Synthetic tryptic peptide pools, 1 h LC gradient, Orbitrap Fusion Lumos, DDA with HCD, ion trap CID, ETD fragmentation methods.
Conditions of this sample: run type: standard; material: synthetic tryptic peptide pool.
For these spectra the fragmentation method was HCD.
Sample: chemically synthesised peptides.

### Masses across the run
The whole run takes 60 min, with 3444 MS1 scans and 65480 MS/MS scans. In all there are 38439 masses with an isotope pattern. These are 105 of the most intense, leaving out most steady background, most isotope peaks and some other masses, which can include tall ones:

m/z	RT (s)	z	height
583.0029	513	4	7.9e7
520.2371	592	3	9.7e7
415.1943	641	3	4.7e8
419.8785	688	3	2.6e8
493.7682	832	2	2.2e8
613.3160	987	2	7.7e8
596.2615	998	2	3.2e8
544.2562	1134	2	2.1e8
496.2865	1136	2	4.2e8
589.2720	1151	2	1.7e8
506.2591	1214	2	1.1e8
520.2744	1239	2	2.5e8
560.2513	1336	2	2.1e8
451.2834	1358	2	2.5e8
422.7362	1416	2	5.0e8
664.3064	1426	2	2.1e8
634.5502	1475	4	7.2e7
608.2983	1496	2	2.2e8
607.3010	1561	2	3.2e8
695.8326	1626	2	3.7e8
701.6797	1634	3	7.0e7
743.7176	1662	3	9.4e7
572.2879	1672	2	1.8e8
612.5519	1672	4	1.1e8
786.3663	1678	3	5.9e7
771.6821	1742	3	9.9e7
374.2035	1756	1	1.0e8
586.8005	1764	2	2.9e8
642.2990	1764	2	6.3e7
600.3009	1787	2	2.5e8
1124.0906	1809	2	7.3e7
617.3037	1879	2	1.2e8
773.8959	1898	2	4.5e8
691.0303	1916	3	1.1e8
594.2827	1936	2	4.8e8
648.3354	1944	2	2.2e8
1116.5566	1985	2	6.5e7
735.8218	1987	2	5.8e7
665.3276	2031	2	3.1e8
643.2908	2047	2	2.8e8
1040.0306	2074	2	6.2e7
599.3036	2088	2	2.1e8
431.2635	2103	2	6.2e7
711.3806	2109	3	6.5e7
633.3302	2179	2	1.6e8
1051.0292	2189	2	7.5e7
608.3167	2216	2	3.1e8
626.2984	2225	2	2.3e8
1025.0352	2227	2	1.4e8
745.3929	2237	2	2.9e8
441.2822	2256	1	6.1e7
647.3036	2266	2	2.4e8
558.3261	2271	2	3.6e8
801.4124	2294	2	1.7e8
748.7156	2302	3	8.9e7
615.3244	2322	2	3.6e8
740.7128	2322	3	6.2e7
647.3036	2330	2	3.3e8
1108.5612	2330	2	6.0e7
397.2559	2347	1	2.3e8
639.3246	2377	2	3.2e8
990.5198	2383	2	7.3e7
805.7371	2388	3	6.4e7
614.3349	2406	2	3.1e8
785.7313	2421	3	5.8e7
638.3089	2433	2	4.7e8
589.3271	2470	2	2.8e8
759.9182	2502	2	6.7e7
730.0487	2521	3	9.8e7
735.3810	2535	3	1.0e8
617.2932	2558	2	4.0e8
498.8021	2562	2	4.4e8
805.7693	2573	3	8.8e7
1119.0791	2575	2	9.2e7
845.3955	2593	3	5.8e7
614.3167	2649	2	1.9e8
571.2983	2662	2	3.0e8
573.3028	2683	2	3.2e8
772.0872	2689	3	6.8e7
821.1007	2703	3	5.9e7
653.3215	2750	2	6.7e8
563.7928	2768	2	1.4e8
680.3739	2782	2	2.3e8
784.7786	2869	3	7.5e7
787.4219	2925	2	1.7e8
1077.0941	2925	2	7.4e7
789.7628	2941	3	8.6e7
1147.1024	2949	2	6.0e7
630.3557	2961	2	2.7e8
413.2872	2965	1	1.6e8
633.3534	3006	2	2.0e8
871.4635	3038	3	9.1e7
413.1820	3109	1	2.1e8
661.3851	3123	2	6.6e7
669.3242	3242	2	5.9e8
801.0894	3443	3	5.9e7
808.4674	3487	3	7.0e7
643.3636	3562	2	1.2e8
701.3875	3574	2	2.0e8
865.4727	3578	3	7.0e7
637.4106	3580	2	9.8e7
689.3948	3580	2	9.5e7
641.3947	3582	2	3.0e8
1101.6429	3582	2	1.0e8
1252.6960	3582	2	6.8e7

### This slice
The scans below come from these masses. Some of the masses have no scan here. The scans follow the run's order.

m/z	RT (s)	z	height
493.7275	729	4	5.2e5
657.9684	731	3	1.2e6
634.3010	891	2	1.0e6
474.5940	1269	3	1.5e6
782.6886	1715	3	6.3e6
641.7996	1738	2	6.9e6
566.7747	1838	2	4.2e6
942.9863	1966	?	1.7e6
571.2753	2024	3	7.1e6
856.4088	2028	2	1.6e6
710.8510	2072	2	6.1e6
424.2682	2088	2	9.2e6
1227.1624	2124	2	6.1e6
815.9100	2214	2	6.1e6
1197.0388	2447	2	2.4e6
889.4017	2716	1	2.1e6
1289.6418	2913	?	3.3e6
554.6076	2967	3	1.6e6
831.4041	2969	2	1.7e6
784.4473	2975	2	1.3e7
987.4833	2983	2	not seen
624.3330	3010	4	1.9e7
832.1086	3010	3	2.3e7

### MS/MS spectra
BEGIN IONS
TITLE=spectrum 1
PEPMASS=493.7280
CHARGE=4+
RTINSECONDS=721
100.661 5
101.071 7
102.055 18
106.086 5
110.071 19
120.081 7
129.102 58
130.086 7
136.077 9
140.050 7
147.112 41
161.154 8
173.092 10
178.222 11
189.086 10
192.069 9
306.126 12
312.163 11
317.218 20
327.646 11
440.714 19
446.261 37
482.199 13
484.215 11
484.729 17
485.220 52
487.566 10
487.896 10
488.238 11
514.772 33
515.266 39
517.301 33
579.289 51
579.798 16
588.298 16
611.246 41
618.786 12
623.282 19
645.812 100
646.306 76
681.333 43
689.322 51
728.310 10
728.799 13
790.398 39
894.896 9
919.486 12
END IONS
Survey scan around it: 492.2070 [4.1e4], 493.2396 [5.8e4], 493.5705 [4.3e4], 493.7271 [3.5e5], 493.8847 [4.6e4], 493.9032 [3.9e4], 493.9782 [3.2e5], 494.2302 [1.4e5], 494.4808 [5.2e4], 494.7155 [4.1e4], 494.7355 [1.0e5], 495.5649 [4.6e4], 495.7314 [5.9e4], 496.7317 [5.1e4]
Interpreted peaks: [(147.112, "y1 +K"), (317.218, "y3 +GL"), (446.261, "y4 +E"), (517.301, "y5 +A"), (790.398, "y8 +GSE"), (588.298, "y11^2+ +EQK"), (645.812, "y12^2+ +D"), (681.333, "y13^2+ +A"), (611.246, "b5"), (306.126, "b5^2+"), (728.310, "b13^2+"), (129.102, "y1-H2O"), (130.086, "y1-NH3"), (514.772, "y10-H2O^2+"), (515.266, "y10-NH3^2+"), (579.289, "y11-H2O^2+"), (579.798, "y11-NH3^2+"), (189.086, "b3-H2O^2+"), (101.071, "a1"), (102.055, "imm(E)"), (110.071, "imm(H)"), (646.306, "y12^2+ isotope"), (728.799, "b13^2+ isotope")]
Possible peptides:
- QHEESADEQKGSEAEGLK (high, 90%)

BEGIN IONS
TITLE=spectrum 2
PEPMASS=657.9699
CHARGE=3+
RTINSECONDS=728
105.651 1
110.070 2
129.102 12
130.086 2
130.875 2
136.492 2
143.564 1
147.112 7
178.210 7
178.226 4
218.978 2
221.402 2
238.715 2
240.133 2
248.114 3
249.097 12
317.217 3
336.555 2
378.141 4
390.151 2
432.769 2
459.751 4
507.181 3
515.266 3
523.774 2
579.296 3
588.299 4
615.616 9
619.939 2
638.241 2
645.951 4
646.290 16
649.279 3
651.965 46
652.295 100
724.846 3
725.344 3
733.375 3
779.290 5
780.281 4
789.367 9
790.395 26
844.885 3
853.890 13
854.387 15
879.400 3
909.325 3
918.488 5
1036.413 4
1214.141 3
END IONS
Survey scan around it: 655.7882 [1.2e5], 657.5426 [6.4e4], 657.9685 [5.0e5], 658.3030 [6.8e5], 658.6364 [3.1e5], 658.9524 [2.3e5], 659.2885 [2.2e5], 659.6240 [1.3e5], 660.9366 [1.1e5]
Same neutral mass as scan 1, in a different charge state and at about the same time. Recurring here: scan 1's y1, y3, y8 and y11^2+.
Interpreted peaks: [(147.112, "y1 +K"), (317.217, "y3 +GL"), (733.375, "y7"), (790.395, "y8 +G"), (918.488, "y9 +K"), (459.751, "y9^2+"), (523.774, "y10^2+ +Q"), (588.299, "y11^2+ +E"), (724.846, "y14^2+ +SAD"), (789.367, "y15^2+ +E"), (853.890, "y16^2+ +E"), (129.102, "y1-H2O"), (130.086, "y1-NH3"), (515.266, "y10-NH3^2+"), (579.296, "y11-H2O^2+"), (844.885, "y16-H2O^2+"), (248.114, "b2-H2O"), (249.097, "b2-NH3"), (378.141, "b3-NH3"), (507.181, "b4-NH3"), (779.290, "b7-H2O"), (780.281, "b7-NH3"), (390.151, "b7-H2O^2+"), (909.325, "b8-NH3"), (651.965, "prec-H2O^3+"), (652.295, "prec-NH3^3+"), (110.070, "imm(H)"), (725.344, "y14^2+ isotope"), (854.387, "y16^2+ isotope")]
Possible peptides:
- QHEESADEQKGSEAEGLK (very high, 99%)

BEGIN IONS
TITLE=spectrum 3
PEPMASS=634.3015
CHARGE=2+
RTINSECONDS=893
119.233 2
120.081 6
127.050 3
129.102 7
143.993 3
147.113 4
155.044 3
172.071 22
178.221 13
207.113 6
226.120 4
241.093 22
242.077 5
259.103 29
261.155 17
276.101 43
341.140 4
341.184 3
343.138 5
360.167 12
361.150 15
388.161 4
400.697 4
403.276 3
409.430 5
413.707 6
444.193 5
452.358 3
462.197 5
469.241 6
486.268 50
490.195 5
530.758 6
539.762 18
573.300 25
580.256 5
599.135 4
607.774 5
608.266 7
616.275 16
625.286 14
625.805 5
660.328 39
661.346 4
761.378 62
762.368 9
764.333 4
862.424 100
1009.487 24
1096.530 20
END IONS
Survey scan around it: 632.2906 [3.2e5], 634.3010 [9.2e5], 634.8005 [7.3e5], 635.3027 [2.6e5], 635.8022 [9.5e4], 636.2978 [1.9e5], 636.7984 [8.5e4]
Interpreted peaks: [(147.113, "y1 +K"), (261.155, "y2 +N"), (486.268, "y4 +PQ"), (573.300, "y5 +S"), (660.328, "y6 +S"), (761.378, "y7 +T"), (862.424, "y8 +T"), (1009.487, "y9 +F"), (1096.530, "y10 +S"), (172.071, "b2 +GN"), (259.103, "b3 +S"), (608.266, "b6 +FTT"), (129.102, "y1-H2O"), (469.241, "y4-NH3"), (539.762, "y10-H2O^2+"), (155.044, "b2-NH3"), (241.093, "b3-H2O"), (242.077, "b3-NH3"), (388.161, "b4-H2O"), (490.195, "b5-NH3"), (625.286, "prec-H2O^2+"), (226.120, "PQ internal"), (120.081, "imm(F)"), (762.368, "y7 isotope")]
Possible peptides:
- GNSFTTSSPQNK (very high, 99%)

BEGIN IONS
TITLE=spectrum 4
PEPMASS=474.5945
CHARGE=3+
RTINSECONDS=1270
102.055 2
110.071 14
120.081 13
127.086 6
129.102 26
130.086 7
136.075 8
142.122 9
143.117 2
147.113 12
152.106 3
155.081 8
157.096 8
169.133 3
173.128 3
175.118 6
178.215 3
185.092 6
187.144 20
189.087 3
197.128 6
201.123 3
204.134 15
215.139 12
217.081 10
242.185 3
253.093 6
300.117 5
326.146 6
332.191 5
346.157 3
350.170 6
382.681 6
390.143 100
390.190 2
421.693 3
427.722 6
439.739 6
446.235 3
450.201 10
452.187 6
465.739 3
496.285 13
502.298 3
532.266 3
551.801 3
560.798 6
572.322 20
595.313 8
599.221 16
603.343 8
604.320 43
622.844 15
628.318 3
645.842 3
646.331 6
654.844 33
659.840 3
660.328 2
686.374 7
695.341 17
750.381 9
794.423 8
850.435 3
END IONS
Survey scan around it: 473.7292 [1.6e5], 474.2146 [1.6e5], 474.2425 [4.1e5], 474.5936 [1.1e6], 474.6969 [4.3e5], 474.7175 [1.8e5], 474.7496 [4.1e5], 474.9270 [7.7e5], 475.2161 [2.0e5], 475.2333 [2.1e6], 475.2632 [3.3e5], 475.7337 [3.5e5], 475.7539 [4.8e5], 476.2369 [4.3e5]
Interpreted peaks: [(147.113, "y1 +K"), (204.134, "y2 +G"), (332.191, "y3 +Q"), (502.298, "y5 +GL"), (603.343, "y6 +T"), (750.381, "y7 +M[Oxidation]"), (439.739, "y8^2+ +K"), (496.285, "y9^2+ +L"), (560.798, "y10^2+ +E"), (604.320, "y11^2+ +S"), (654.844, "y12^2+ +T"), (215.139, "b2 +LT"), (129.102, "y1-H2O"), (130.086, "y1-NH3"), (686.374, "y7-CH4SO"), (551.801, "y10-H2O^2+"), (572.322, "y11-CH4SO^2+"), (595.313, "y11-H2O^2+"), (622.844, "y12-CH4SO^2+"), (645.842, "y12-H2O^2+"), (646.331, "y12-NH3^2+"), (197.128, "b2-H2O"), (187.144, "a2"), (102.055, "imm(E)")]
Possible peptides:
- LTSELKM[Oxidation]TGLQGK (very high, 99%)

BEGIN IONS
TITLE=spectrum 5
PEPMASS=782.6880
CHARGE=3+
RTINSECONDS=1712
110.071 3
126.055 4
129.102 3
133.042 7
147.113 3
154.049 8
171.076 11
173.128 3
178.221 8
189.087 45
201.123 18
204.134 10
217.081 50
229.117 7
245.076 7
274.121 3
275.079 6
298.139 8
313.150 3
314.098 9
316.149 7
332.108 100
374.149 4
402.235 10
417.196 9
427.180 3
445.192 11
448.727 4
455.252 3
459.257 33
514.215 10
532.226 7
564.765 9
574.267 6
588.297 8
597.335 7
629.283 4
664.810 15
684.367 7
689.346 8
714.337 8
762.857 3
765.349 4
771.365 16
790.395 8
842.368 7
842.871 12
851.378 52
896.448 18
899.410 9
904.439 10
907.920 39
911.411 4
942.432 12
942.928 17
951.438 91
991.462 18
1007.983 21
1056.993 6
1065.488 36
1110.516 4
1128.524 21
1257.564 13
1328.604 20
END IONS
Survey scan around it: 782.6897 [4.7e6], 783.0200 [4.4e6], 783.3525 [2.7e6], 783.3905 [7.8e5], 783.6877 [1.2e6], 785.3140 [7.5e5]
Interpreted peaks: [(147.113, "y1 +K"), (204.134, "y2 +G"), (402.235, "y4 +PT"), (459.257, "y5 +G"), (588.297, "y6 +E"), (689.346, "y7 +T"), (790.395, "y8 +T"), (904.439, "y9 +N"), (991.462, "y10 +S"), (1128.524, "y11 +H"), (564.765, "y11^2+"), (1257.564, "y12 +E"), (629.283, "y12^2+"), (1328.604, "y13 +A"), (664.810, "y13^2+"), (714.337, "y14^2+ +V"), (771.365, "y15^2+ +N"), (851.378, "y16^2+ +C[Carbamidomethyl]"), (907.920, "y17^2+ +L"), (951.438, "y18^2+ +S"), (1007.983, "y19^2+ +L"), (1065.488, "y20^2+ +D"), (217.081, "b2 +SE"), (332.108, "b3 +D"), (445.192, "b4 +L"), (532.226, "b5 +S"), (129.102, "y1-H2O"), (1110.516, "y11-H2O"), (762.857, "y15-NH3^2+"), (842.368, "y16-H2O^2+"), (842.871, "y16-NH3^2+"), (899.410, "y17-NH3^2+"), (942.432, "y18-H2O^2+"), (942.928, "y18-NH3^2+"), (1056.993, "y20-NH3^2+"), (314.098, "b3-H2O"), (427.180, "b4-H2O"), (514.215, "b5-H2O"), (189.087, "a2"), (417.196, "a4"), (173.128, "LS-CO internal"), (201.123, "LS internal"), (229.117, "DL internal"), (245.076, "ED internal"), (274.121, "LC[Carbamidomethyl] internal"), (275.079, "C[Carbamidomethyl]N internal"), (298.139, "DLS-H2O internal"), (313.150, "GPTG internal"), (316.149, "DLS internal"), (374.149, "C[Carbamidomethyl]NV internal"), (110.071, "imm(H)"), (133.042, "imm(C(cam))")]
Possible peptides:
- SEDLSLC[Carbamidomethyl]NVAEHSNTTEGPTGK (very high, 99%)

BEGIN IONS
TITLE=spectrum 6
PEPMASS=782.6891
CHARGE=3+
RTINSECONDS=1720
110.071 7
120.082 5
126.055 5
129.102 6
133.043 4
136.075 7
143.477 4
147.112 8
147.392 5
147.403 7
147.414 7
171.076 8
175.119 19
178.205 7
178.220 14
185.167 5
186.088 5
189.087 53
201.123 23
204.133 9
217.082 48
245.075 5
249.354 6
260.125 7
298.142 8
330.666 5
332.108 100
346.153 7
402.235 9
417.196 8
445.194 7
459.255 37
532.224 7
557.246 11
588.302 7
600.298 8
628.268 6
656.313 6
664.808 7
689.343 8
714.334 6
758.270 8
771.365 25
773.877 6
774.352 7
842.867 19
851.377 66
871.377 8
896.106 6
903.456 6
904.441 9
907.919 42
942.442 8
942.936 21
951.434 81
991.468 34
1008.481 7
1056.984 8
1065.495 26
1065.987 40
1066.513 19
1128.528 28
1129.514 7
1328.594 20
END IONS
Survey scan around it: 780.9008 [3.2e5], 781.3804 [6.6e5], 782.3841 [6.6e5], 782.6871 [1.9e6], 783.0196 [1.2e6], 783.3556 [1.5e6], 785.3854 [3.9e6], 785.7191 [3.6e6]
Same precursor as scan 5 and at about the same time. The peaks in common include scan 5's y13, y13^2+, y14^2+, y15^2+, y16^2+, y17^2+, y18^2+ and y20^2+.
Interpreted peaks: [(147.112, "y1 +K"), (204.133, "y2 +G"), (402.235, "y4 +PT"), (459.255, "y5 +G"), (588.302, "y6 +E"), (689.343, "y7 +T"), (904.441, "y9 +NT"), (991.468, "y10 +S"), (1128.528, "y11 +H"), (1328.594, "y13 +AE"), (664.808, "y13^2+"), (714.334, "y14^2+ +V"), (771.365, "y15^2+ +N"), (851.377, "y16^2+ +C[Carbamidomethyl]"), (907.919, "y17^2+ +L"), (951.434, "y18^2+ +S"), (1065.495, "y20^2+ +DL"), (217.082, "b2 +SE"), (332.108, "b3 +D"), (445.194, "b4 +L"), (532.224, "b5 +S"), (129.102, "y1-H2O"), (842.867, "y16-NH3^2+"), (942.442, "y18-H2O^2+"), (942.936, "y18-NH3^2+"), (1056.984, "y20-NH3^2+"), (871.377, "b16-NH3^2+"), (189.087, "a2"), (417.196, "a4"), (201.123, "LS internal"), (245.075, "ED internal"), (110.071, "imm(H)"), (133.043, "imm(C(cam))"), (1065.987, "y20^2+ isotope"), (1129.514, "y11 isotope")]
Possible peptides:
- SEDLSLC[Carbamidomethyl]NVAEHSNTTEGPTGK (very high, 99%)

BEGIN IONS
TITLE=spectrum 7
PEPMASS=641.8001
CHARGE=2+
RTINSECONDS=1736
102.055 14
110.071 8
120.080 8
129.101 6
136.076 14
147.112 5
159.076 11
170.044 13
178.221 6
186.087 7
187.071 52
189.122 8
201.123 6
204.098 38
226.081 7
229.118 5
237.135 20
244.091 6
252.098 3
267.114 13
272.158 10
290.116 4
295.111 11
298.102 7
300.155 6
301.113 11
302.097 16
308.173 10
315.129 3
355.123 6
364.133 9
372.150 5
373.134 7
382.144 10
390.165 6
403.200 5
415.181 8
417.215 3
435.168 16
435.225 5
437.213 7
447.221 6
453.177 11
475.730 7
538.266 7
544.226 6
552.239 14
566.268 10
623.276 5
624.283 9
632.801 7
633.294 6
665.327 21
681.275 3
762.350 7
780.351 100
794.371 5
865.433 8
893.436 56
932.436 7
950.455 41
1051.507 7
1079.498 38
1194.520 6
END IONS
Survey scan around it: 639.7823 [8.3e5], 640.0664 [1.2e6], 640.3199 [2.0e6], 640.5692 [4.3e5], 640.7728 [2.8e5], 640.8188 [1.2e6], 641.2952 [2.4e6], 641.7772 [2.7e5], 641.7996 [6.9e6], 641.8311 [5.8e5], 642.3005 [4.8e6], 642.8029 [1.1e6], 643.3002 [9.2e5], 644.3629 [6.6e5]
Interpreted peaks: [(204.098, "y2 +NA"), (390.165, "y4 +GE"), (237.135, "b2 +VH"), (308.173, "b3 +A"), (437.213, "b4 +E"), (552.239, "b5 +D"), (665.327, "b6 +L"), (780.351, "b7 +D"), (893.436, "b8 +L"), (447.221, "b8^2+"), (950.455, "b9 +G"), (475.730, "b9^2+"), (1079.498, "b10 +E"), (186.087, "y2-H2O"), (187.071, "y2-NH3"), (315.129, "y3-H2O"), (372.150, "y4-H2O"), (373.134, "y4-NH3"), (762.350, "b7-H2O"), (932.436, "b9-H2O"), (865.433, "a8"), (1051.507, "a10"), (632.801, "prec-H2O^2+"), (201.123, "DL-CO internal"), (226.081, "EN-H2O internal"), (229.118, "DL internal"), (244.091, "EN internal"), (300.155, "LGE internal"), (301.113, "GEN internal"), (415.181, "DLGE internal"), (453.177, "HAED internal"), (102.055, "imm(E)"), (110.071, "imm(H)"), (633.294, "prec-H2O^2+ isotope")]
Possible peptides:
- VHAEDLDLGENA (very high, 99%)

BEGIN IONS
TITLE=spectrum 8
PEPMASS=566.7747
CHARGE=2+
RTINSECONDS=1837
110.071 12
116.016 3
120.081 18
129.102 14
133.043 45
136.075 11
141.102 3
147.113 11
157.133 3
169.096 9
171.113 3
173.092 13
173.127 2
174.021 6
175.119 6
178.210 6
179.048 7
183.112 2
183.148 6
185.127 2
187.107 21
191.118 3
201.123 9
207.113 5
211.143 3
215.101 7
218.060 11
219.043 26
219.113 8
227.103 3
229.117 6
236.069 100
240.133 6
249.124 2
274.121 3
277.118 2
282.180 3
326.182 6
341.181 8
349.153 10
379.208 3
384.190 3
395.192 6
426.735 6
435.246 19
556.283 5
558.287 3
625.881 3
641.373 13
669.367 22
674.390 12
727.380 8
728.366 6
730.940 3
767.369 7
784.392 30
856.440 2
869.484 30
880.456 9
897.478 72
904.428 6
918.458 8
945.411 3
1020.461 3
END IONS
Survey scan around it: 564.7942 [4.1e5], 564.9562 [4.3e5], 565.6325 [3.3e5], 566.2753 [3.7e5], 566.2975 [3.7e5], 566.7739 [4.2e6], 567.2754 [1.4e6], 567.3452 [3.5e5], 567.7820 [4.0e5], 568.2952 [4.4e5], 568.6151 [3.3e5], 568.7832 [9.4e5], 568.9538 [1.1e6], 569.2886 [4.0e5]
Interpreted peaks: [(236.069, "y2 +C[Carbamidomethyl]G"), (349.153, "y3 +L"), (904.428, "y8"), (229.117, "b2 +LD"), (784.392, "b7"), (897.478, "b8 +L"), (218.060, "y2-H2O"), (767.369, "b7-NH3"), (384.190, "b7-NH3^2+"), (880.456, "b8-NH3"), (201.123, "a2"), (869.484, "a8"), (133.043, "imm(C(cam))")]
Possible peptides:
- LDLRDNGLC[Carbamidomethyl]G (high, 90%)

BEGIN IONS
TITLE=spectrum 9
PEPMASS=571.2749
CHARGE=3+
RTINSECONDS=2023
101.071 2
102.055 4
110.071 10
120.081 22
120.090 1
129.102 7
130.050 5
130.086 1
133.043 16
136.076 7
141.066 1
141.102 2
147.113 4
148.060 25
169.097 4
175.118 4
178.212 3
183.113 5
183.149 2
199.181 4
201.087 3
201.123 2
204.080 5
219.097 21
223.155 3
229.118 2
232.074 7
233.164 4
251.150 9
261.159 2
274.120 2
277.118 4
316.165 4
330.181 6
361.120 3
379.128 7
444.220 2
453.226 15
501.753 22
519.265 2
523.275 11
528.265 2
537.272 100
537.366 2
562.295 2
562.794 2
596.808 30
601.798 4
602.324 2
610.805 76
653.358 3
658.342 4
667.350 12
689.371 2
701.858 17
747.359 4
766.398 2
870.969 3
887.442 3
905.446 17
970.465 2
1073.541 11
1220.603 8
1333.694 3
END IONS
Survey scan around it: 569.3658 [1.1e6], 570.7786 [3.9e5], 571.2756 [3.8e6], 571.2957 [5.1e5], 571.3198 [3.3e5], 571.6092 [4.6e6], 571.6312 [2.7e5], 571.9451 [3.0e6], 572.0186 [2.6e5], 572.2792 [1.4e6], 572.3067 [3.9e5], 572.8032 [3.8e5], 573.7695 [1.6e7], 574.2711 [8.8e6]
Interpreted peaks: [(148.060, "y1 +E"), (219.097, "y2 +A"), (379.128, "y3 +C[Carbamidomethyl]"), (251.150, "b2 +HL"), (689.371, "b6"), (905.446, "b8 +SE"), (453.226, "b8^2+"), (501.753, "b9^2+ +P"), (1073.541, "b10 +A"), (537.272, "b10^2+"), (1220.603, "b11 +F"), (610.805, "b11^2+"), (1333.694, "b12 +L"), (667.350, "b12^2+"), (747.359, "b13^2+ +C[Carbamidomethyl]"), (130.050, "y1-H2O"), (201.087, "y2-H2O"), (361.120, "y3-H2O"), (887.442, "b8-H2O"), (444.220, "b8-H2O^2+"), (528.265, "b10-H2O^2+"), (601.798, "b11-H2O^2+"), (658.342, "b12-H2O^2+"), (223.155, "a2"), (141.102, "PA-CO internal"), (169.097, "PA internal"), (204.080, "C[Carbamidomethyl]A-CO internal"), (232.074, "C[Carbamidomethyl]A internal"), (233.164, "FL-CO internal"), (261.159, "FL internal"), (274.120, "LC[Carbamidomethyl] internal"), (316.165, "PAF internal"), (102.055, "imm(E)"), (110.071, "imm(H)"), (120.081, "imm(F)"), (133.043, "imm(C(cam))")]
Possible peptides:
- HLLTHSSEPAFLC[Carbamidomethyl]AE (very high, 99%)

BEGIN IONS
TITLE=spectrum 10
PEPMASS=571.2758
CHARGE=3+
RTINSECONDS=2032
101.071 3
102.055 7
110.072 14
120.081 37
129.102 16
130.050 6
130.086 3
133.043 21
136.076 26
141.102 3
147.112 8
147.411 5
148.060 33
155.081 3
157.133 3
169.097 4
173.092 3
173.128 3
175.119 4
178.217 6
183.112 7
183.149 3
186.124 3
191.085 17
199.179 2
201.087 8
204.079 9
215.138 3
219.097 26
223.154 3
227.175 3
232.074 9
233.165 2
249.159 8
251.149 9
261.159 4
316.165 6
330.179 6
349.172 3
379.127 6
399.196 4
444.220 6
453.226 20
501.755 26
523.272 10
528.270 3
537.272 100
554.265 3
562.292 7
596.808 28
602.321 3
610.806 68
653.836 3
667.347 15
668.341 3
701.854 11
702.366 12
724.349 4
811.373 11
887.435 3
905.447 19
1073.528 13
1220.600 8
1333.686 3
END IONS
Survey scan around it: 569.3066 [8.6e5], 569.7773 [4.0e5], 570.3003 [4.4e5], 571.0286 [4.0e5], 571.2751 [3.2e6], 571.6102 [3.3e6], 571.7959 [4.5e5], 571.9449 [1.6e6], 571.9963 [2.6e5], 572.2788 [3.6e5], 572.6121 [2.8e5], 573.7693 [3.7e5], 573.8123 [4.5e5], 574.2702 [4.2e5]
The same precursor as scan 9 and at about the same time. The peaks in common include scan 9's b10^2+, b11, b11^2+, b12, b12^2+, y1, y2 and y3.
Interpreted peaks: [(148.060, "y1 +E"), (219.097, "y2 +A"), (379.127, "y3 +C[Carbamidomethyl]"), (251.149, "b2 +HL"), (905.447, "b8"), (453.226, "b8^2+"), (501.755, "b9^2+ +P"), (1073.528, "b10 +A"), (537.272, "b10^2+"), (1220.600, "b11 +F"), (610.806, "b11^2+"), (1333.686, "b12 +L"), (667.347, "b12^2+"), (130.050, "y1-H2O"), (201.087, "y2-H2O"), (887.435, "b8-H2O"), (444.220, "b8-H2O^2+"), (528.270, "b10-H2O^2+"), (223.154, "a2"), (141.102, "PA-CO internal"), (169.097, "PA internal"), (199.179, "LL-CO internal"), (204.079, "C[Carbamidomethyl]A-CO internal"), (215.138, "LT internal"), (227.175, "LL internal"), (232.074, "C[Carbamidomethyl]A internal"), (233.165, "FL-CO internal"), (261.159, "FL internal"), (316.165, "PAF internal"), (102.055, "imm(E)"), (110.072, "imm(H)"), (120.081, "imm(F)"), (133.043, "imm(C(cam))")]
Possible peptides:
- HLLTHSSEPAFLC[Carbamidomethyl]AE (very high, 99%)

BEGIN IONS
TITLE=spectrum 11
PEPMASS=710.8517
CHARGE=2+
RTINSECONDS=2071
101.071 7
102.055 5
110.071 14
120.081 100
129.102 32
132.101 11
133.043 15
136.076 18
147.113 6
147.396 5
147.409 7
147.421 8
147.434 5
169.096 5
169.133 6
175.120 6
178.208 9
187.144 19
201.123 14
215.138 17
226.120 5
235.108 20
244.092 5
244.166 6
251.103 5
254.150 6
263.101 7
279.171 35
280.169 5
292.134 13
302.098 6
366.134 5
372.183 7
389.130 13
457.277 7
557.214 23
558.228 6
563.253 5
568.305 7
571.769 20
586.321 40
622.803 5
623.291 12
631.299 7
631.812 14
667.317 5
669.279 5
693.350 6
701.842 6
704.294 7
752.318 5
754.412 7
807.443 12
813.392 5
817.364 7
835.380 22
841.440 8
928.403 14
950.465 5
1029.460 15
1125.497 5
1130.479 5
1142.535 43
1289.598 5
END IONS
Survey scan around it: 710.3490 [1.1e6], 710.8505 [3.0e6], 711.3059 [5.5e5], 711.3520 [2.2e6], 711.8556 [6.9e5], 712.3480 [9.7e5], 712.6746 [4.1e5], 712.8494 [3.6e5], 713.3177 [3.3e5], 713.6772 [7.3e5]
Interpreted peaks: [(132.101, "y1 +L"), (279.171, "y2 +F"), (835.380, "y8"), (215.138, "b2 +IT"), (457.277, "b4 +KN"), (586.321, "b5 +E"), (754.412, "b7 +PA"), (841.440, "b8 +S"), (1142.535, "b11 +ADD"), (571.769, "b11^2+"), (1289.598, "b12 +F"), (817.364, "y8-H2O"), (568.305, "b5-H2O"), (1125.497, "b11-NH3"), (563.253, "b11-NH3^2+"), (187.144, "a2"), (701.842, "prec-H2O^2+"), (169.096, "PA internal"), (235.108, "DF-CO internal"), (244.092, "NE internal"), (263.101, "DF internal"), (302.098, "ADD internal"), (372.183, "KNE internal"), (389.130, "SADD internal"), (557.214, "PASADD internal"), (102.055, "imm(E)"), (120.081, "imm(F)")]
Possible peptides:
- ITKNEPASADDFL (very high, 99%)

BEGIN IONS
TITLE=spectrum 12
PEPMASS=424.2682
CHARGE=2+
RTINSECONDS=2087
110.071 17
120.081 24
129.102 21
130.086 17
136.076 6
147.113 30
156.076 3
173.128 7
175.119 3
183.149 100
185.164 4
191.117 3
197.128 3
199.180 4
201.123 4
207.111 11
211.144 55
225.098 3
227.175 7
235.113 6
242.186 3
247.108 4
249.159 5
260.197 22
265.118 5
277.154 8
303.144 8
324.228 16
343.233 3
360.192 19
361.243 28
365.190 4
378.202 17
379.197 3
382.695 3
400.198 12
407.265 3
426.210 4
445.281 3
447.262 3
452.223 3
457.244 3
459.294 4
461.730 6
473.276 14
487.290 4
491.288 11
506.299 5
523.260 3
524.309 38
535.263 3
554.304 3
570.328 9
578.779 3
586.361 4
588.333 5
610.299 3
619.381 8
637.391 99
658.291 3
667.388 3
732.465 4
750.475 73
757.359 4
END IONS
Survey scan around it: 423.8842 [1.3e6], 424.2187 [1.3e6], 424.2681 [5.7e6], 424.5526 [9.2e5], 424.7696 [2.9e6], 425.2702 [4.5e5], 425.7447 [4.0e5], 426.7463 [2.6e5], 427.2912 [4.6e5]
Interpreted peaks: [(147.113, "y1 +K"), (260.197, "y2 +L"), (361.243, "y3 +T"), (524.309, "y4 +Y"), (637.391, "y5 +I"), (750.475, "y6 +L"), (211.144, "b2 +PL"), (324.228, "b3 +I"), (487.290, "b4 +Y"), (588.333, "b5 +T"), (129.102, "y1-H2O"), (130.086, "y1-NH3"), (242.186, "y2-H2O"), (343.233, "y3-H2O"), (506.299, "y4-H2O"), (619.381, "y5-H2O"), (732.465, "y6-H2O"), (570.328, "b5-H2O"), (183.149, "a2"), (459.294, "a4"), (199.180, "LI-CO internal"), (227.175, "LI internal"), (247.108, "YT-H2O internal"), (249.159, "IY-CO internal"), (265.118, "YT internal"), (277.154, "IY internal"), (360.192, "IYT-H2O internal"), (378.202, "IYT internal"), (491.288, "LIYT internal"), (136.076, "imm(Y)")]
Possible peptides:
- PLIYTLK (very high, 99%)

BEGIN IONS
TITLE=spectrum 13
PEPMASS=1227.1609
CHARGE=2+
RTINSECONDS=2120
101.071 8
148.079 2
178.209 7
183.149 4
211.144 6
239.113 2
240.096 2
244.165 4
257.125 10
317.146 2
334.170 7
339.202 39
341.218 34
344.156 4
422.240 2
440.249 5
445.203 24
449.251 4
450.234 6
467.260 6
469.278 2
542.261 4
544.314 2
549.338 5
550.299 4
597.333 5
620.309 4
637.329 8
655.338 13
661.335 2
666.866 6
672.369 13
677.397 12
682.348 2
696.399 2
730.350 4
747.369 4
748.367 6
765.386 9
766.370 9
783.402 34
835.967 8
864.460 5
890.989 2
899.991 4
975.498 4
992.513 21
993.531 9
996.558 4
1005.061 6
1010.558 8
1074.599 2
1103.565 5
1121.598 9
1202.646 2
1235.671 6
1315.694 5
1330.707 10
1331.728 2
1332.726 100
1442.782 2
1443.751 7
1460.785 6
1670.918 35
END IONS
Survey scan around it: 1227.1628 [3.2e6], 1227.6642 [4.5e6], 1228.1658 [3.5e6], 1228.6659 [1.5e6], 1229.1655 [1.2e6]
Interpreted peaks: [(244.165, "y2 +PK"), (341.218, "y3 +P"), (469.278, "y4 +Q"), (597.333, "y5 +Q"), (696.399, "y6 +V"), (1010.558, "y9 +NLS"), (1235.671, "y11 +PQ"), (1332.726, "y12 +P"), (666.866, "y12^2+"), (1460.785, "y13 +Q"), (835.967, "y15^2+ +PI"), (899.991, "y16^2+ +Q"), (1005.061, "y18^2+ +PL"), (317.146, "b3 +TSQ"), (445.203, "b4 +Q"), (542.261, "b5 +P"), (655.338, "b6 +L"), (783.402, "b7 +Q"), (993.531, "b9 +PI"), (1121.598, "b10 +Q"), (1315.694, "b12 +PP"), (1443.751, "b13 +Q"), (1442.782, "y13-H2O"), (890.989, "y16-H2O^2+"), (996.558, "y18-NH3^2+"), (637.329, "b6-H2O"), (765.386, "b7-H2O"), (766.370, "b7-NH3"), (1103.565, "b10-H2O"), (183.149, "PL-CO internal"), (211.144, "PL internal"), (257.125, "QQ internal"), (339.202, "QPL internal"), (344.156, "SQQ internal"), (467.260, "QQPL internal"), (549.338, "PLQPI internal"), (550.299, "PPQNL internal"), (677.397, "PLQPIQ internal"), (101.071, "imm(Q)")]
Possible peptides:
- TSQQPLQPIQPPQNLSVQQPPK (very high, 99%)

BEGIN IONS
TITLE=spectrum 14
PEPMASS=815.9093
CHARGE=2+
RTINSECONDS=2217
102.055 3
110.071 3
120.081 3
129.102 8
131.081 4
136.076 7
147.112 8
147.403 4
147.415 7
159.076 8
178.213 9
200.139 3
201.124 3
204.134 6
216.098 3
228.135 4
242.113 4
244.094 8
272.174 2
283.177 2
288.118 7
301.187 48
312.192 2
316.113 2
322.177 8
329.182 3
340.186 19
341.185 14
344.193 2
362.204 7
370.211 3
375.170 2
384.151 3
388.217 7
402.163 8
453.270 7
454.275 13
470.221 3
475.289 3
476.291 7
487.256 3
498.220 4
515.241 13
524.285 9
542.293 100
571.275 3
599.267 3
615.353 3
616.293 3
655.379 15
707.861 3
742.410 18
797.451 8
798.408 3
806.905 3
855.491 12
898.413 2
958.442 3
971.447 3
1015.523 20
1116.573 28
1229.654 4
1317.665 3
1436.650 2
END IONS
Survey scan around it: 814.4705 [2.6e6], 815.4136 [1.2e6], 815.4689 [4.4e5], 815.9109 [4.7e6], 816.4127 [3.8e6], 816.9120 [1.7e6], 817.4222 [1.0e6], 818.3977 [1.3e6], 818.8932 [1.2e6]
Interpreted peaks: [(147.112, "y1 +K"), (204.134, "y2 +G"), (301.187, "y3 +P"), (388.217, "y4 +S"), (542.293, "y6 +PG"), (655.379, "y7 +L"), (742.410, "y8 +S"), (855.491, "y9 +L"), (1015.523, "y10 +C[Carbamidomethyl]"), (1116.573, "y11 +T"), (1229.654, "y12 +L"), (159.076, "b2 +SA"), (288.118, "b3 +E"), (402.163, "b4 +N"), (515.241, "b5 +L"), (616.293, "b6 +T"), (129.102, "y1-H2O"), (283.177, "y3-H2O"), (370.211, "y4-H2O"), (524.285, "y6-H2O"), (384.151, "b4-H2O"), (498.220, "b5-NH3"), (599.267, "b6-NH3"), (131.081, "a2"), (487.256, "a5"), (806.905, "prec-H2O^2+"), (200.139, "NL-CO internal"), (201.124, "LS internal"), (216.098, "EN-CO internal"), (228.135, "NL internal"), (242.113, "PGS internal"), (244.094, "EN internal"), (329.182, "NLT internal"), (375.170, "LTC[Carbamidomethyl] internal"), (102.055, "imm(E)")]
Possible peptides:
- SAENLTC[Carbamidomethyl]LSLPGSPGK (very high, 99%)

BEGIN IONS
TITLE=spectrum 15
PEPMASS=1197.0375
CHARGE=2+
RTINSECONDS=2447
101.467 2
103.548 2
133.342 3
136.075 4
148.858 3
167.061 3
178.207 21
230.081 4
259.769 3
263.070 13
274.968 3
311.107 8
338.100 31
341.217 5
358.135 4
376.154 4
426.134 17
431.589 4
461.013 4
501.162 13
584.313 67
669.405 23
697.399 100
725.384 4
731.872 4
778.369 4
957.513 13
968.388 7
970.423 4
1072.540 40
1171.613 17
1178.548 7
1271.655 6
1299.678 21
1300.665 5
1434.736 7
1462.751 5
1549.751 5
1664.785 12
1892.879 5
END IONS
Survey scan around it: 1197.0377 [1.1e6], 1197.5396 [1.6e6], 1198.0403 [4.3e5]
Interpreted peaks: [(338.100, "y3 +M[Oxidation]DG"), (501.162, "y4 +Y"), (584.313, "b5"), (697.399, "b6 +I"), (957.513, "b8 +PY"), (1072.540, "b9 +D"), (1171.613, "b10 +V"), (1299.678, "b11 +Q"), (1462.751, "b12 +Y"), (731.872, "b12^2+"), (1549.751, "b13 +S"), (1664.785, "b14 +D"), (1892.879, "b16 +ID"), (669.405, "a6"), (1271.655, "a11"), (1434.736, "a12"), (263.070, "M[Oxidation]D internal"), (311.107, "YM[Oxidation] internal"), (376.154, "PYD internal"), (426.134, "DYM[Oxidation] internal"), (136.075, "imm(Y)"), (1300.665, "b11 isotope")]
Possible peptides:
- NRLAEIPYDVQYSDIDYM[Oxidation]DG (very high, 99%)

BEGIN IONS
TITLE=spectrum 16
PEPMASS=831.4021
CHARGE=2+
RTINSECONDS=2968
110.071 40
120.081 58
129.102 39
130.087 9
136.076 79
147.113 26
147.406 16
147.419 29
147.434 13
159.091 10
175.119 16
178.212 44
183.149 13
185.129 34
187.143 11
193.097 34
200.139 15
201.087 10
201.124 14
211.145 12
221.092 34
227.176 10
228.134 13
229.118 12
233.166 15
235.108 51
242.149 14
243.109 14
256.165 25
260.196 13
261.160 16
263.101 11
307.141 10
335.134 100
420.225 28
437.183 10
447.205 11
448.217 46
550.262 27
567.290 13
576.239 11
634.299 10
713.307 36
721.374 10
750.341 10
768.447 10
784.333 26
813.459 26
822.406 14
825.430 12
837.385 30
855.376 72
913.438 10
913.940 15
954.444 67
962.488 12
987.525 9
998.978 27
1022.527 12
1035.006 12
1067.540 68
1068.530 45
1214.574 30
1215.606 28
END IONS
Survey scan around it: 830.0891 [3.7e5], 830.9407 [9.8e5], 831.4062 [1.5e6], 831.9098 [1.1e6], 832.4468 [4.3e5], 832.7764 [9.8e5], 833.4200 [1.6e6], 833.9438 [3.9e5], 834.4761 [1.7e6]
Interpreted peaks: [(243.109, "y2 +HS"), (447.205, "y4 +FG"), (576.239, "y5 +E"), (713.307, "y6 +H"), (784.333, "y7 +A"), (855.376, "y8 +A"), (954.444, "y9 +V"), (1067.540, "y10 +L"), (1214.574, "y11 +F"), (721.374, "y13^2+ +NL"), (221.092, "b2 +GY"), (335.134, "b3 +N"), (448.217, "b4 +L"), (1215.606, "b11"), (837.385, "y8-H2O"), (1068.530, "b10-H2O"), (193.097, "a2"), (307.141, "a3"), (420.225, "a4"), (822.406, "prec-H2O^2+"), (200.139, "NL-CO internal"), (228.134, "NL internal"), (233.166, "LF-CO internal"), (242.149, "VAA internal"), (261.160, "LF internal"), (110.071, "imm(H)"), (120.081, "imm(F)"), (136.076, "imm(Y)")]
Possible peptides:
- GYNLFLVAAHEFGHS (high, 90%)

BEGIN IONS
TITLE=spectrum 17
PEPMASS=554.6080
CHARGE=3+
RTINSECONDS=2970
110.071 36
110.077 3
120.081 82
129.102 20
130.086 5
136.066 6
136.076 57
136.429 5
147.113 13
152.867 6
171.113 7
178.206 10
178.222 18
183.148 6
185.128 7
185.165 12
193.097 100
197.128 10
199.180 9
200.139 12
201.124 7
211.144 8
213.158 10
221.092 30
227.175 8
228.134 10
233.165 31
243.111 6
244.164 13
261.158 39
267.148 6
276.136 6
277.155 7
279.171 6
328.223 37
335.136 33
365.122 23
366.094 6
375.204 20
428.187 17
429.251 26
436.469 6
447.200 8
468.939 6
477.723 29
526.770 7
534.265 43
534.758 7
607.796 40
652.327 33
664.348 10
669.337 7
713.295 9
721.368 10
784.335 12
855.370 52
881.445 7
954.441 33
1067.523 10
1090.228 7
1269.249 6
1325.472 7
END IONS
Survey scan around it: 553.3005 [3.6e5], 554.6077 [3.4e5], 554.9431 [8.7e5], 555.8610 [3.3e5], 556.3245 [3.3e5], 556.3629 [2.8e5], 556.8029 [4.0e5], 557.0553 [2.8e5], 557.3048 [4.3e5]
The same neutral mass as scan 16, in a different charge state and at about the same time. Shared peaks include that scan's y2, y4, y6, y7, y8, y9, y10 and y13^2+.
Interpreted peaks: [(243.111, "y2 +HS"), (447.200, "y4 +FG"), (713.295, "y6 +HE"), (784.335, "y7 +A"), (855.370, "y8 +A"), (428.187, "y8^2+"), (954.441, "y9 +V"), (477.723, "y9^2+"), (1067.523, "y10 +L"), (534.265, "y10^2+"), (607.796, "y11^2+ +F"), (664.348, "y12^2+ +L"), (721.368, "y13^2+ +N"), (221.092, "b2 +GY"), (335.136, "b3 +N"), (193.097, "a2"), (171.113, "VA internal"), (185.165, "LV-CO internal"), (200.139, "NL-CO internal"), (213.158, "LV internal"), (228.134, "NL internal"), (233.165, "LF-CO internal"), (261.158, "LF internal"), (375.204, "NLF internal"), (110.071, "imm(H)"), (120.081, "imm(F)"), (136.076, "imm(Y)"), (534.758, "y10^2+ isotope")]
Possible peptides:
- GYNLFLVAAHEFGHS (very high, 99%)

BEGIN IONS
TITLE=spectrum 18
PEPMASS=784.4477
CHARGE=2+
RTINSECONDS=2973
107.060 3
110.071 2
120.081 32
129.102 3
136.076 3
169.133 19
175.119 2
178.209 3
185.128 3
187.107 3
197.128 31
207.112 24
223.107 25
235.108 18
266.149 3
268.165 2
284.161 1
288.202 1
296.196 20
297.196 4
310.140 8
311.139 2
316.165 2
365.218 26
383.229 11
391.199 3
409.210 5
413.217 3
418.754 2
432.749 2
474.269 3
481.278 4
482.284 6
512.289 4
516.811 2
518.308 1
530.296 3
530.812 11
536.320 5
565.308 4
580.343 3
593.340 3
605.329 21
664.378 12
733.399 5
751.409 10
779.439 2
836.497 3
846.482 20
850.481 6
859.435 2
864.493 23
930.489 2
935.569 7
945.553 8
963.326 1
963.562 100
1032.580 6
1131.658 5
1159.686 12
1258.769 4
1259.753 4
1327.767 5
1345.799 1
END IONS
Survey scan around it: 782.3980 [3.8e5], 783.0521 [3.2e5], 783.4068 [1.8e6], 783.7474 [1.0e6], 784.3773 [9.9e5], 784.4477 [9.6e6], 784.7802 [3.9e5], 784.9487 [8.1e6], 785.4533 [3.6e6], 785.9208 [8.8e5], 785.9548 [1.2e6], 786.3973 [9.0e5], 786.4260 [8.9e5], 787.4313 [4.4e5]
Interpreted peaks: [(223.107, "y2 +FG"), (310.140, "y3 +S"), (409.210, "y4 +V"), (605.329, "y6 +PV"), (1032.580, "y11"), (185.128, "b2 +IA"), (536.320, "b5 +LTH"), (593.340, "b6 +G"), (664.378, "b7 +A"), (751.409, "b8 +S"), (864.493, "b9 +L"), (432.749, "b9^2+"), (963.562, "b10 +V"), (482.284, "b10^2+"), (530.812, "b11^2+ +P"), (1159.686, "b12 +V"), (580.343, "b12^2+"), (391.199, "y4-H2O"), (518.308, "b5-H2O"), (733.399, "b8-H2O"), (846.482, "b9-H2O"), (945.553, "b10-H2O"), (1327.767, "b14-H2O"), (836.497, "a9"), (935.569, "a10"), (169.133, "VP-CO internal"), (187.107, "VS internal"), (197.128, "VP internal"), (207.112, "SF-CO internal"), (235.108, "SF internal"), (296.196, "VPV internal"), (383.229, "PVVS internal"), (530.296, "PVVSF internal"), (110.071, "imm(H)"), (120.081, "imm(F)"), (297.196, "VPV internal isotope"), (311.139, "y3 isotope")]
Possible peptides:
- IALTHGASLVPVVSFG (very high, 99%)

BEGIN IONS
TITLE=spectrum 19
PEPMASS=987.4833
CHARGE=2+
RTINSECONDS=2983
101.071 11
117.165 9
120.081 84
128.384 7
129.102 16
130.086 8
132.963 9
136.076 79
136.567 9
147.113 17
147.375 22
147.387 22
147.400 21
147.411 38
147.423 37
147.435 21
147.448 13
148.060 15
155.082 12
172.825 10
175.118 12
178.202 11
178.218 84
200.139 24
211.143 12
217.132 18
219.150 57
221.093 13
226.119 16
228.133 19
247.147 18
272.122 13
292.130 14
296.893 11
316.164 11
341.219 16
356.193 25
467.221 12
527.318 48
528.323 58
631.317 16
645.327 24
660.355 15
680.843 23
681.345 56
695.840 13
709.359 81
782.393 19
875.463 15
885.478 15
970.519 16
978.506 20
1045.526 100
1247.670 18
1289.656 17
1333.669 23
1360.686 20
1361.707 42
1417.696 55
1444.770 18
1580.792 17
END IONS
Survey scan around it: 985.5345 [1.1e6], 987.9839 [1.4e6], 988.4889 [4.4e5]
Interpreted peaks: [(148.060, "y1 +E"), (228.133, "b2 +NL"), (356.193, "b3 +Q"), (885.478, "b7"), (1045.526, "b8 +C[Carbamidomethyl]"), (1289.656, "b10 +PF"), (645.327, "b10^2+"), (1360.686, "b11 +A"), (680.843, "b11^2+"), (1417.696, "b12 +G"), (709.359, "b12^2+"), (1580.792, "b13 +Y"), (782.393, "b13-NH3^2+"), (200.139, "a2"), (219.150, "FV-CO internal"), (221.093, "GY internal"), (226.119, "QP internal"), (247.147, "FV internal"), (292.130, "AGY internal"), (316.164, "PFA internal"), (101.071, "imm(Q)"), (120.081, "imm(F)"), (136.076, "imm(Y)")]
Possible peptides:
- NLQPRIYC[Carbamidomethyl]PFAGYFVE (very high, 99%)

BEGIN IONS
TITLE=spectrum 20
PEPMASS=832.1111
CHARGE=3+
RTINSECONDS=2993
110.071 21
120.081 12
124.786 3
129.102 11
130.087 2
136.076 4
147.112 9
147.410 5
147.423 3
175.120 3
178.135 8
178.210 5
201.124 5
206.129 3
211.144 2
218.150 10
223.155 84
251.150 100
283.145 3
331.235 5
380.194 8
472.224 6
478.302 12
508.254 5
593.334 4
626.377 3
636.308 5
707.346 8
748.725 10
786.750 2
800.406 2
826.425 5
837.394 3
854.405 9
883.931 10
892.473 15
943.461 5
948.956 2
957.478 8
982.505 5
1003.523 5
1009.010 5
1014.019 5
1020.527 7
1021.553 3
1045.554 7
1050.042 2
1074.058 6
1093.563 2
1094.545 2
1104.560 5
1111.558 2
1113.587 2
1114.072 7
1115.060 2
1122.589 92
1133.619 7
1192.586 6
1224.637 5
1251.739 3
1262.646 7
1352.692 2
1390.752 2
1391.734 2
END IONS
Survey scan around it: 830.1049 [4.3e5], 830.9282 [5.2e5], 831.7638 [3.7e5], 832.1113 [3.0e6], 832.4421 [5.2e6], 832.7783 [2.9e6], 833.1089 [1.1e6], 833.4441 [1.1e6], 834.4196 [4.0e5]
Interpreted peaks: [(147.112, "y1 +K"), (218.150, "y2 +A"), (331.235, "y3 +I"), (478.302, "y4 +F"), (593.334, "y5 +D"), (892.473, "y8 +GLE"), (1020.527, "y9 +Q"), (1133.619, "y10 +L"), (1262.646, "y11 +E"), (1390.752, "y12 +K"), (1045.554, "y18^2+"), (1074.058, "y19^2+ +G"), (1122.589, "y20^2+ +P"), (748.725, "y20^3+"), (251.150, "b2 +HL"), (957.478, "b9"), (1104.560, "b10 +F"), (1009.010, "b18^2+"), (129.102, "y1-H2O"), (130.087, "y1-NH3"), (201.124, "y2-NH3"), (1003.523, "y9-NH3"), (1113.587, "y20-H2O^2+"), (1114.072, "y20-NH3^2+"), (223.155, "a2"), (826.425, "prec-NH3^3+"), (211.144, "LP internal"), (283.145, "GPQ internal"), (380.194, "PGPQ internal"), (508.254, "PGPQQ internal"), (636.308, "PGPQQQ internal"), (110.071, "imm(H)"), (120.081, "imm(F)"), (1391.734, "y12 isotope")]
Possible peptides:
- HLPGPQQQAFKELQGLEDFIAK (very high, 99%)

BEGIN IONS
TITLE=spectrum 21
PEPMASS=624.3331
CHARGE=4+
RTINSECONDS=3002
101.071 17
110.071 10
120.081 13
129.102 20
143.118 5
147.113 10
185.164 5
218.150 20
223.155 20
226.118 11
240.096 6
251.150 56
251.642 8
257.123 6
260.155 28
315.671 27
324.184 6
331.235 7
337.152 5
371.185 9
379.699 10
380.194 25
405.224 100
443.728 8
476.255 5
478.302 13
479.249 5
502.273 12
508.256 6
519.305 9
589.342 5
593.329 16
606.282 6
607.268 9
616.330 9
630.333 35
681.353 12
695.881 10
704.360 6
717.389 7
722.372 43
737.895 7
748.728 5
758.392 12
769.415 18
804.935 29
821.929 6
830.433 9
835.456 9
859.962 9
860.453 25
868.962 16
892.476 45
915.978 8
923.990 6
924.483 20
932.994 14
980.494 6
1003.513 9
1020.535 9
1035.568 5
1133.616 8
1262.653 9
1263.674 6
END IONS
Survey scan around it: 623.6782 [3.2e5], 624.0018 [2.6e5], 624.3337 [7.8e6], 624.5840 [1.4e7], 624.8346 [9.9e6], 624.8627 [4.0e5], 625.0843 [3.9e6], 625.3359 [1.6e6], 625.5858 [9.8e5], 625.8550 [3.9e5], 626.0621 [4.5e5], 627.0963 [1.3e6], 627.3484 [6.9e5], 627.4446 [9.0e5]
Same neutral mass as scan 20, in a different charge state and at about the same time. The peaks in common include that scan's y3, y4, y5, y8, y9, y10, y11 and y20^3+.
Interpreted peaks: [(147.113, "y1 +K"), (218.150, "y2 +A"), (331.235, "y3 +I"), (478.302, "y4 +F"), (593.329, "y5 +D"), (722.372, "y6 +E"), (835.456, "y7 +L"), (892.476, "y8 +G"), (1020.535, "y9 +Q"), (1133.616, "y10 +L"), (1262.653, "y11 +E"), (695.881, "y12^2+ +K"), (769.415, "y13^2+ +F"), (804.935, "y14^2+ +A"), (868.962, "y15^2+ +Q"), (932.994, "y16^2+ +Q"), (748.728, "y20^3+"), (251.150, "b2 +HL"), (405.224, "b4 +PG"), (502.273, "b5 +P"), (251.642, "b5^2+"), (630.333, "b6 +Q"), (315.671, "b6^2+"), (758.392, "b7 +Q"), (379.699, "b7^2+"), (443.728, "b8^2+ +Q"), (479.249, "b9^2+ +A"), (681.353, "b12^2+ +FKE"), (737.895, "b13^2+ +L"), (830.433, "b15^2+ +QG"), (129.102, "y1-H2O"), (704.360, "y6-H2O"), (1003.513, "y9-NH3"), (859.962, "y15-H2O^2+"), (860.453, "y15-NH3^2+"), (923.990, "y16-H2O^2+"), (924.483, "y16-NH3^2+"), (371.185, "b7-NH3^2+"), (223.155, "a2"), (226.118, "PQ internal"), (257.123, "QQ internal"), (380.194, "PGPQ internal"), (476.255, "AFKE internal"), (508.256, "PGPQQ internal"), (101.071, "imm(Q)"), (110.071, "imm(H)"), (120.081, "imm(F)"), (1263.674, "y11 isotope")]
Possible peptides:
- HLPGPQQQAFKELQGLEDFIAK (very high, 99%)

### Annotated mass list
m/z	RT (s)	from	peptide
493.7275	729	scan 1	QHEESADEQKGSEAEGLK
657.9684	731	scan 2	QHEESADEQKGSEAEGLK
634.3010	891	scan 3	GNSFTTSSPQNK
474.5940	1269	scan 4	LTSELKM[Oxidation]TGLQGK
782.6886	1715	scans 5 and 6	SEDLSLC[Carbamidomethyl]NVAEHSNTTEGPTGK
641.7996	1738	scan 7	VHAEDLDLGENA
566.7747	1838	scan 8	LDLRDNGLC[Carbamidomethyl]G
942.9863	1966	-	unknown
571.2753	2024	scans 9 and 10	HLLTHSSEPAFLC[Carbamidomethyl]AE
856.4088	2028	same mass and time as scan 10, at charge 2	HLLTHSSEPAFLC[Carbamidomethyl]AE
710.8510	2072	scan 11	ITKNEPASADDFL
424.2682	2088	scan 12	PLIYTLK
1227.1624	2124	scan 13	TSQQPLQPIQPPQNLSVQQPPK
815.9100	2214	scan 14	SAENLTC[Carbamidomethyl]LSLPGSPGK
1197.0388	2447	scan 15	NRLAEIPYDVQYSDIDYM[Oxidation]DG
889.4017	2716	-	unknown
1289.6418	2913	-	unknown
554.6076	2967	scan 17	GYNLFLVAAHEFGHS
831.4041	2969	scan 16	GYNLFLVAAHEFGHS
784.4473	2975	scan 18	IALTHGASLVPVVSFG
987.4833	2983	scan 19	NLQPRIYC[Carbamidomethyl]PFAGYFVE
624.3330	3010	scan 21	HLPGPQQQAFKELQGLEDFIAK
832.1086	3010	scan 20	HLPGPQQQAFKELQGLEDFIAK